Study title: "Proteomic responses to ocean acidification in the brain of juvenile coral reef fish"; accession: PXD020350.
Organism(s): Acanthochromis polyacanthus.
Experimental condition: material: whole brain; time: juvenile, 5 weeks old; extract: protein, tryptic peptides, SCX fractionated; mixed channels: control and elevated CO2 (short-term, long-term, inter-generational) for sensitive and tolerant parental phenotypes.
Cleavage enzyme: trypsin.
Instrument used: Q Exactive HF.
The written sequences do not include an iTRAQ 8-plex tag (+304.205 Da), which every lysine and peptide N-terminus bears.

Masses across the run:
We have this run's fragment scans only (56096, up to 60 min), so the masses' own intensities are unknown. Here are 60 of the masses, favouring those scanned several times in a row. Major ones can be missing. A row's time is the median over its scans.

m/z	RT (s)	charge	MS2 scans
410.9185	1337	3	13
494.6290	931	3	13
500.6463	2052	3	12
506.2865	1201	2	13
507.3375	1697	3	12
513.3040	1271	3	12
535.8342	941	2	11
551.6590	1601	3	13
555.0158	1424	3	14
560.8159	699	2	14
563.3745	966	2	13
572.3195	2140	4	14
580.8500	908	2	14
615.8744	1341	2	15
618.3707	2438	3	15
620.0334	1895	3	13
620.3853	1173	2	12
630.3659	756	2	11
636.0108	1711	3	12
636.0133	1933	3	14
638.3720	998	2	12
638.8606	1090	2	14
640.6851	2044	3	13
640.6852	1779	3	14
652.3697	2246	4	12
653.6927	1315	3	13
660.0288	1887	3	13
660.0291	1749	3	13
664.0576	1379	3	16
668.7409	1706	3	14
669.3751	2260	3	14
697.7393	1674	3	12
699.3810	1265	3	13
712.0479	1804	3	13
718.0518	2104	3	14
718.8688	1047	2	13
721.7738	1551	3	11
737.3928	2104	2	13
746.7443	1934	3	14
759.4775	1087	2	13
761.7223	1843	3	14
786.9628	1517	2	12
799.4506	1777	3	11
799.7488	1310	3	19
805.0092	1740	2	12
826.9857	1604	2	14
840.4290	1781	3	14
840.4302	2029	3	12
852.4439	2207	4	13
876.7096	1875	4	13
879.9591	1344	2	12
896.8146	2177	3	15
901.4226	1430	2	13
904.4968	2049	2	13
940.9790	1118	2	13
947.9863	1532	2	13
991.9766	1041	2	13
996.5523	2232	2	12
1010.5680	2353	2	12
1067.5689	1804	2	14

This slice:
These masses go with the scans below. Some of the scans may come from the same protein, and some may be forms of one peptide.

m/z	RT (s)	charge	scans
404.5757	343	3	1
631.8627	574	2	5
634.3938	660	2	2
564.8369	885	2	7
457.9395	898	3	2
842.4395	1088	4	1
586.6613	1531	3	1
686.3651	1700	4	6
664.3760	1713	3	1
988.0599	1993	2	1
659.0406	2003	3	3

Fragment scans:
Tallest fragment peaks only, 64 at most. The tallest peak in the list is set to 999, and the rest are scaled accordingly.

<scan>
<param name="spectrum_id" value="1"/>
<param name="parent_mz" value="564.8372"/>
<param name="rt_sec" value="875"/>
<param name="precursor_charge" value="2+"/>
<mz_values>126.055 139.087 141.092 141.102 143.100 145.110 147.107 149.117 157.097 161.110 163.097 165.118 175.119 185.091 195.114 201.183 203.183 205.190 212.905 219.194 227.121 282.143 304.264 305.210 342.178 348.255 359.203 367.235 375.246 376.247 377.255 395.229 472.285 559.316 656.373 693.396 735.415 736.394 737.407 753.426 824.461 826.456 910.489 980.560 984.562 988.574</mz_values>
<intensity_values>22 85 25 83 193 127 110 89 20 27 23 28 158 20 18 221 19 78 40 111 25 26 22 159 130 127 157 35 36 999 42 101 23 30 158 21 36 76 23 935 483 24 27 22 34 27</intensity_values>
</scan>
Interpreted peaks: 157.097 [int PS-CO] | 175.119 [y1+] | 185.091 [int PS] | 195.114 [int PP] | 282.143 [int PPS] | 305.210 [intact tag] | 342.178 [y3-NH3+] | 348.255 [a1+] | 359.203 [y3+] | 376.247 [b1+] | 395.229 [int PPSI] | 472.285 [y4+] | 559.316 [y5+] | 656.373 [y6+] | 735.415 [y7-H2O+] | 736.394 [y7-NH3+] | 753.426 [y7+]
Likeliest peptide: APPSIPSR (prob. 0.95)
Source protein: Interferon-induced GTP-binding protein Mx (A0A3Q1GSW4)

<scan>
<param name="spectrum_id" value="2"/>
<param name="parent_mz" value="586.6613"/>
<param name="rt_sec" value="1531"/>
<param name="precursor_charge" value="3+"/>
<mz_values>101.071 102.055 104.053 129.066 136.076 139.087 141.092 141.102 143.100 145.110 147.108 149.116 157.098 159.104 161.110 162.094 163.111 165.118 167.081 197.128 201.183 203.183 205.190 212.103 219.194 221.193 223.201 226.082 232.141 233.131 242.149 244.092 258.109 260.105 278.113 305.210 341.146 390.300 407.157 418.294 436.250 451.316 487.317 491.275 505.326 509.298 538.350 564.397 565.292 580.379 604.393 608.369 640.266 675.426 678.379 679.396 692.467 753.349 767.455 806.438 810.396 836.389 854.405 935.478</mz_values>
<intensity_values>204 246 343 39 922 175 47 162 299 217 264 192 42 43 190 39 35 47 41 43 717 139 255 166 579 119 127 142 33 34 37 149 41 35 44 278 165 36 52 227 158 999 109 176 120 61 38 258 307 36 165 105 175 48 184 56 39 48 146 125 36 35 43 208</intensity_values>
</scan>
Interpreted peaks: 101.071 [imm. Q] | 102.055 [imm. E] | 104.053 [imm. M] | 305.210 [intact tag] | 436.250 [b1+] | 451.316 [y1+] | 564.397 [y2+] | 565.292 [b2+] | 675.426 [y3-NH3+] | 678.379 [b3+] | 692.467 [y3+] | 806.438 [b4+] | 935.478 [b5+]
Likeliest peptide: MEIQEMQLK (prob. 0.99)
Source protein: Tropomyosin 2 (beta) (A0A3Q1F199)

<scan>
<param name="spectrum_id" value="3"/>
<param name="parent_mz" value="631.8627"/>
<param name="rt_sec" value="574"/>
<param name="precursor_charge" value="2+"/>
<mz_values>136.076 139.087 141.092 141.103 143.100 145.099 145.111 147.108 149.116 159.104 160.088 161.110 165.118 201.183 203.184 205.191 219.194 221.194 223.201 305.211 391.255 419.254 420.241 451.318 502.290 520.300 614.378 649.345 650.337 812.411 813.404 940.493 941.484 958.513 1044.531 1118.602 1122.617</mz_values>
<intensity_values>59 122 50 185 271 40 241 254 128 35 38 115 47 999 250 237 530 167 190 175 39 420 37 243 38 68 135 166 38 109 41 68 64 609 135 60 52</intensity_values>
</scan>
Interpreted peaks: none made
Likeliest peptide: no peptide assigned

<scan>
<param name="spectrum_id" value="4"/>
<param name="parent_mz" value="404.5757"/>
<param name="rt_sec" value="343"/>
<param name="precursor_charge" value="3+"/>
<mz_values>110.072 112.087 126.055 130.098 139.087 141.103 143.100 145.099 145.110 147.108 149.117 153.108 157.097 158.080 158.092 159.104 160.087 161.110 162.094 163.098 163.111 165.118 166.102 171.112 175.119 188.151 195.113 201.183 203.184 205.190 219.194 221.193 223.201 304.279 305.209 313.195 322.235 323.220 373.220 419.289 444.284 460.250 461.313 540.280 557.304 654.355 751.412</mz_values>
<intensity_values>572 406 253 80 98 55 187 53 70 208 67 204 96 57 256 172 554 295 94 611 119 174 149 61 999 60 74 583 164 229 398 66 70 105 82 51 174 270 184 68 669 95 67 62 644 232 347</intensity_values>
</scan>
Interpreted peaks: 112.087 [imm. R-NH3] | 158.092 [y1-NH3+] | 175.119 [y1+] | 373.220 [y3+] | 460.250 [y4+] | 461.313 [b1+] | 540.280 [y5-NH3+] | 557.304 [y5+] | 654.355 [y6+] | 751.412 [y7+]
Likeliest peptide: RPPPSPTR (prob. 0.99)
Source protein: Interferon-induced GTP-binding protein Mx (A0A3Q1GSW4)

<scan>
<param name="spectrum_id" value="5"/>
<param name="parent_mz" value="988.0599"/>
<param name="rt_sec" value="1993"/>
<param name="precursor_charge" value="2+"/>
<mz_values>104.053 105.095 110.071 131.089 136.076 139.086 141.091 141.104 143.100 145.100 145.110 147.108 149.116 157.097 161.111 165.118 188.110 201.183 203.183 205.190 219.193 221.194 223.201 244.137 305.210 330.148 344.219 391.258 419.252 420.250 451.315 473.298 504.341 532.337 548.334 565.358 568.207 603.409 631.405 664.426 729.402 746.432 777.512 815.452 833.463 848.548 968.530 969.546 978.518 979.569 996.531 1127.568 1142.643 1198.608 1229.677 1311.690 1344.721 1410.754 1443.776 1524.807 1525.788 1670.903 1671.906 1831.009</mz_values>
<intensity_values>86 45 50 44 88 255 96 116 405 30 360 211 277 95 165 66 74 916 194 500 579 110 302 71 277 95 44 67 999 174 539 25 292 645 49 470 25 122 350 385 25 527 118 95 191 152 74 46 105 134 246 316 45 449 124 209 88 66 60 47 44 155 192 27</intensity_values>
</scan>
Interpreted peaks: 104.053 [imm. M] | 136.076 [imm. Y] | 305.210 [intact tag] | 391.258 [a1+] | 419.252 [b1+] | 451.315 [y1+] | 504.341 [a2+] | 532.337 [b2+] | 548.334 [y2-NH3+] | 565.358 [y2+] | 603.409 [a3+] | 631.405 [b3+] | 664.426 [y3+] | 729.402 [b4-NH3+] | 746.432 [b4+] | 777.512 [y4+] | 815.452 [b5-H2O+] | 833.463 [b5+] | 848.548 [y5+] | 968.530 [a6+] | 978.518 [b6-H2O+] | 996.531 [b6+] | 1127.568 [b7+] | 1142.643 [y7+] | 1198.608 [b8+] | 1229.677 [y8+] | 1311.690 [b9+] | 1410.754 [b10+] | 1443.776 [y10+] | 1524.807 [b11+]
Likeliest peptide: NLVDSYMAIVNK (prob. 0.99)
Source protein: Interferon-induced GTP-binding protein Mx (A0A3Q1GSW4)

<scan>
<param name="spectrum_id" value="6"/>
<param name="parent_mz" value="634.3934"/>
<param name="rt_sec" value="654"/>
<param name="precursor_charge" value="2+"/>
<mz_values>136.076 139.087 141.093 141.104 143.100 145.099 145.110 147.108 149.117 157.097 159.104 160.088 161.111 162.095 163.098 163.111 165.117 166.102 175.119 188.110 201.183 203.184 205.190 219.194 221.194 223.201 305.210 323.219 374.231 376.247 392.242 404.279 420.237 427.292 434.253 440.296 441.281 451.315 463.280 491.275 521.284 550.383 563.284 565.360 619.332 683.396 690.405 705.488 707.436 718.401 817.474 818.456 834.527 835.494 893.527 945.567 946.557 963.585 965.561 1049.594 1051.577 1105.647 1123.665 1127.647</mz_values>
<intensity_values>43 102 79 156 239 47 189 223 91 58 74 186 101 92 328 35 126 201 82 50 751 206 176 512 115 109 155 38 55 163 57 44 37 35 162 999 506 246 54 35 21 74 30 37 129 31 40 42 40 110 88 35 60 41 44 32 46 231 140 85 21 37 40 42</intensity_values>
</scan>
Interpreted peaks: none made
Likeliest peptide: unassigned

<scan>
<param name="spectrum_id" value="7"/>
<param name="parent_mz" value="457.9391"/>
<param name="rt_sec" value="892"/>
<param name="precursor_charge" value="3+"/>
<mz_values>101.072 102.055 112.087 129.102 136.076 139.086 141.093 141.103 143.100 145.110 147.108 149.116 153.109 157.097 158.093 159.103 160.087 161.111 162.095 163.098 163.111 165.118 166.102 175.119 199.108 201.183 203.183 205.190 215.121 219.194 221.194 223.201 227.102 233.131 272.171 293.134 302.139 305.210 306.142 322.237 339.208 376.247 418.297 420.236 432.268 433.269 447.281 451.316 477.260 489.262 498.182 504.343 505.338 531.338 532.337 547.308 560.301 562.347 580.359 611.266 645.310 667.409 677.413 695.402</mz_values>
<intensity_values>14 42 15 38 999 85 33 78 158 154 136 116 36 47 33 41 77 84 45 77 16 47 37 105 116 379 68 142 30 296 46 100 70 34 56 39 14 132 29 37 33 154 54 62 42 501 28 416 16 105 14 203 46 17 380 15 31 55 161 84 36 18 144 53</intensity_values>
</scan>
Interpreted peaks: 102.055 [imm. E] | 129.102 [int GV-CO] | 136.076 [imm. Y] | 157.097 [int GV] | 199.108 [int PE-CO] | 227.102 [int PE] | 305.210 [intact tag] | 339.208 [y3++] | 376.247 [b1+] | 433.269 [b2+] | 451.316 [y1+] | 504.343 [a3+] | 532.337 [b3+] | 562.347 [y2-H2O+] | 580.359 [y2+] | 667.409 [a4+] | 677.413 [y3+] | 695.402 [b4+]
Likeliest peptide: AGVYPEK (prob. 0.99)
Source protein: Interferon-induced GTP-binding protein Mx (A0A3Q1GSW4)

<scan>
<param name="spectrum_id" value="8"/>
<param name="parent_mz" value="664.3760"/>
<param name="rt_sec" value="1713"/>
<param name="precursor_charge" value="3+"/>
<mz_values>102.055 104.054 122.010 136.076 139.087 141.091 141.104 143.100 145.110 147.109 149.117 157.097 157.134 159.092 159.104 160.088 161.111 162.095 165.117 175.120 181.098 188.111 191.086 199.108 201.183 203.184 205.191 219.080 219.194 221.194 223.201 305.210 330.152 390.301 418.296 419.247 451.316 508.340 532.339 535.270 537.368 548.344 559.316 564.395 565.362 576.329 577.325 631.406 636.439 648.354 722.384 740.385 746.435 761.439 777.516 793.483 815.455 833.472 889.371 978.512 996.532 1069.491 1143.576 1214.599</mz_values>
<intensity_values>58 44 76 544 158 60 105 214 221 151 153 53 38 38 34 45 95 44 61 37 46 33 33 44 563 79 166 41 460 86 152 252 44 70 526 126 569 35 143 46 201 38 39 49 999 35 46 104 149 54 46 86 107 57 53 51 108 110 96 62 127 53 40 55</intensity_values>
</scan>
Compared with scan 5, this peptide measures about 16.00 Da heavier. Shared peaks include that scan's b2+, b3+, b4+, b5+, b6+, y1+, y2+ and y4+. Moved by the same mass: that scan's b7+ to 1143.576, b8+ to 1214.599.
Interpreted peaks: 104.054 [imm. M] | 136.076 [imm. Y] | 305.210 [intact tag] | 419.247 [b1+] | 451.316 [y1+] | 532.339 [b2+] | 548.344 [y2-NH3+] | 565.362 [y2+] | 631.406 [b3+] | 746.435 [b4+] | 777.516 [y4+] | 815.455 [b5-H2O+] | 833.472 [b5+] | 978.512 [b6-H2O+] | 996.532 [b6+] | 1143.576 [b7+] | 1214.599 [b8+]
Likeliest peptide: NLVDSYM(+15.99)AIVNK (prob. 0.60); or NLVDSYMSIVNK (prob. 0.35)
Source protein: Interferon-induced GTP-binding protein Mx (A0A3Q1GSW4), if the peptide is right

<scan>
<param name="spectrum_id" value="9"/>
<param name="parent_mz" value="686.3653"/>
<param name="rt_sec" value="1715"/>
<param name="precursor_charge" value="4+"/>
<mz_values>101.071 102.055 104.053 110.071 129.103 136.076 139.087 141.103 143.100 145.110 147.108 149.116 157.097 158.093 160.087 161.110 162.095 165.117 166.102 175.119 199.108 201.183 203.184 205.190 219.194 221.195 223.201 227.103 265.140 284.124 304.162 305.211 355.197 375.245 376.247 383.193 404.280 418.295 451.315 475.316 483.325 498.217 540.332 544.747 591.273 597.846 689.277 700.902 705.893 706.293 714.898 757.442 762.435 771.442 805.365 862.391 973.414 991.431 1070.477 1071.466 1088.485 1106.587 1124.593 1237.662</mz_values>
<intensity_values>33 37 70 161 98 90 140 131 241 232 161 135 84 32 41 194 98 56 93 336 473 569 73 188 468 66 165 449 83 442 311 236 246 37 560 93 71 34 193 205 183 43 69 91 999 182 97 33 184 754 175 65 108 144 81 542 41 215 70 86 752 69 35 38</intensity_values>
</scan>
Interpreted peaks: none made
Likeliest peptide: not identified

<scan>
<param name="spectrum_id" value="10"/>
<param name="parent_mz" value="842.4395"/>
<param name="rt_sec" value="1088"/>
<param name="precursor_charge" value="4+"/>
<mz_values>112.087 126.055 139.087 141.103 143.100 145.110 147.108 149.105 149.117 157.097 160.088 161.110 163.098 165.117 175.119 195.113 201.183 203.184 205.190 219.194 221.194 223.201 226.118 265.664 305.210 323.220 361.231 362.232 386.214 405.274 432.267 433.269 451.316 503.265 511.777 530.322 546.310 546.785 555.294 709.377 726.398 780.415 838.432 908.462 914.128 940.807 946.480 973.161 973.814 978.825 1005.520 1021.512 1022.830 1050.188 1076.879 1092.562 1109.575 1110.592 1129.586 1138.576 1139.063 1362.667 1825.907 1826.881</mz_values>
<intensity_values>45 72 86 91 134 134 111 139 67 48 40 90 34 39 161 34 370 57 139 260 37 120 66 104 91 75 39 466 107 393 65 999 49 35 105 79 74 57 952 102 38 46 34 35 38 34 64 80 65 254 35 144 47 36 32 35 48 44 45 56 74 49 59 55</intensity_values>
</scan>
Interpreted peaks: 112.087 [imm. R-NH3] | 175.119 [y1+] | 195.113 [int PP] | 226.118 [int PQ] | 305.210 [intact tag] | 362.232 [b1+] | 386.214 [y3+] | 405.274 [a2+] | 433.269 [b2+] | 503.265 [y9-NH3++] | 511.777 [y9++] | 530.322 [b3+] | 546.310 [b8++] | 546.785 [y10-NH3++] | 555.294 [y10++] | 709.377 [y6-NH3+] | 726.398 [y6+] | 780.415 [y7-NH3+] | 908.462 [y8-NH3+] | 914.128 [y26+++] | 946.480 [y27+++] | 978.825 [y28+++] | 1005.520 [y9-NH3+] | 1092.562 [y10-NH3+] | 1109.575 [y10+] | 1129.586 [b20++] | 1138.576 [y22++]
Likeliest peptide: GAPPPPNRPGPLGPFNNSADSPQAPSRPNR (prob. 0.90)
Source protein: Interferon-induced GTP-binding protein Mx (A0A3Q1GSW4)

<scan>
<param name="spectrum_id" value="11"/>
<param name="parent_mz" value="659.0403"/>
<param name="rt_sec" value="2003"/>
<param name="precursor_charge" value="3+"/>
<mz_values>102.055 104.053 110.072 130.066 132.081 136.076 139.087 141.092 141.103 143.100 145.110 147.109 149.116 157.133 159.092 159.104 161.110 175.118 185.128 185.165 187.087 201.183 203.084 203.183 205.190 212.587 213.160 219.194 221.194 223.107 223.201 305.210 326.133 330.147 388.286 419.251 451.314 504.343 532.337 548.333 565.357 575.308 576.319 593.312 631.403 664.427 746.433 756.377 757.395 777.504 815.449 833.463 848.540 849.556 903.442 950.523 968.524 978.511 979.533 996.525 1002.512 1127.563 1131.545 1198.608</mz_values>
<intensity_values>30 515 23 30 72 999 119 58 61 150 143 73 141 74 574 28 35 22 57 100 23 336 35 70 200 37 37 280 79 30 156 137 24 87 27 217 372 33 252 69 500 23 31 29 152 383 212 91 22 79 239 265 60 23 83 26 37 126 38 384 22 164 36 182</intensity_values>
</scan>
The same neutral mass as scan 5, in a different charge state and at about the same time. Recurring here: scan 5's b6+, b7+, b8+, y1+, y2+, y3+, y4+ and y5+.
Interpreted peaks: 104.053 [imm. M] | 136.076 [imm. Y] | 157.133 [int AI-CO] | 185.128 [int AI] | 185.165 [int LV-CO] | 203.084 [int MA] | 213.160 [int LV] | 305.210 [intact tag] | 419.251 [b1+] | 451.314 [y1+] | 504.343 [a2+] | 532.337 [b2+] | 548.333 [y2-NH3+] | 565.357 [y2+] | 631.403 [b3+] | 664.427 [y3+] | 746.433 [b4+] | 777.504 [y4+] | 815.449 [b5-H2O+] | 833.463 [b5+] | 848.540 [y5+] | 968.524 [a6+] | 978.511 [b6-H2O+] | 996.525 [b6+] | 1127.563 [b7+] | 1198.608 [b8+]
Likeliest peptide: NLVDSYMAIVNK (prob. 0.99)
Source protein: Interferon-induced GTP-binding protein Mx (A0A3Q1GSW4)

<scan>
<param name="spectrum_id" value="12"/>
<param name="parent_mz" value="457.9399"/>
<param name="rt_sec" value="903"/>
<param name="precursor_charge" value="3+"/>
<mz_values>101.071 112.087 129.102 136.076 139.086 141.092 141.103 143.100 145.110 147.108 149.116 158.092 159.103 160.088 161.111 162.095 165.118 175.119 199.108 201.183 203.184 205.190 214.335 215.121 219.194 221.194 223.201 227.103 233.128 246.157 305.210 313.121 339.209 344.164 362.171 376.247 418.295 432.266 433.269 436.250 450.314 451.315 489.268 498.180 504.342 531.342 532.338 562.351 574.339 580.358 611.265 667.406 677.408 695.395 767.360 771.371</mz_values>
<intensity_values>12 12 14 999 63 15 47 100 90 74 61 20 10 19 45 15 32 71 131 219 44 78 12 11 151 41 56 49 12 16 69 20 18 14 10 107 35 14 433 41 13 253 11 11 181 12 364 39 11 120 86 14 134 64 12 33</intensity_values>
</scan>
Same precursor as scan 7 and at about the same time. The peaks in common include that scan's b1+, b2+, b3+, b4+, y1+, y2+, y3+ and y3++.
Interpreted peaks: 136.076 [imm. Y] | 199.108 [int PE-CO] | 227.103 [int PE] | 305.210 [intact tag] | 339.209 [y3++] | 376.247 [b1+] | 433.269 [b2+] | 451.315 [y1+] | 504.342 [a3+] | 532.338 [b3+] | 562.351 [y2-H2O+] | 580.358 [y2+] | 667.406 [a4+] | 677.408 [y3+] | 695.395 [b4+]
Likeliest peptide: AGVYPEK (prob. 0.99)
Source protein: Interferon-induced GTP-binding protein Mx (A0A3Q1GSW4)

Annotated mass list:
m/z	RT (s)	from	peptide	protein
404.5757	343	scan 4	RPPPSPTR	Interferon-induced GTP-binding protein Mx (A0A3Q1GSW4)
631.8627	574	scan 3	not assigned	-
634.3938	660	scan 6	not assigned	-
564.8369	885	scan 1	APPSIPSR	Interferon-induced GTP-binding protein Mx (A0A3Q1GSW4)
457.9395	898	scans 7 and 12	AGVYPEK	Interferon-induced GTP-binding protein Mx (A0A3Q1GSW4)
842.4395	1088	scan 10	GAPPPPNRPGPLGPFNNSADSPQAPSRPNR	Interferon-induced GTP-binding protein Mx (A0A3Q1GSW4)
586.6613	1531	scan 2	MEIQEMQLK	Tropomyosin 2 (beta) (A0A3Q1F199)
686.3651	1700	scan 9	not assigned	-
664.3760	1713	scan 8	NLVDSYM(+15.99)AIVNK (uncertain)	Interferon-induced GTP-binding protein Mx (A0A3Q1GSW4), if the peptide is right
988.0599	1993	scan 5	NLVDSYMAIVNK	Interferon-induced GTP-binding protein Mx (A0A3Q1GSW4)
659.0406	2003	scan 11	NLVDSYMAIVNK	Interferon-induced GTP-binding protein Mx (A0A3Q1GSW4)

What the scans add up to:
- Scans 1, 4, 5, 7, 10, 11 and 12: 5 peptides of Interferon-induced GTP-binding protein Mx (A0A3Q1GSW4). These scans cover residues 620-626, 656-667 and 785-830 of its 834 residues. Scan 8 may belong here too.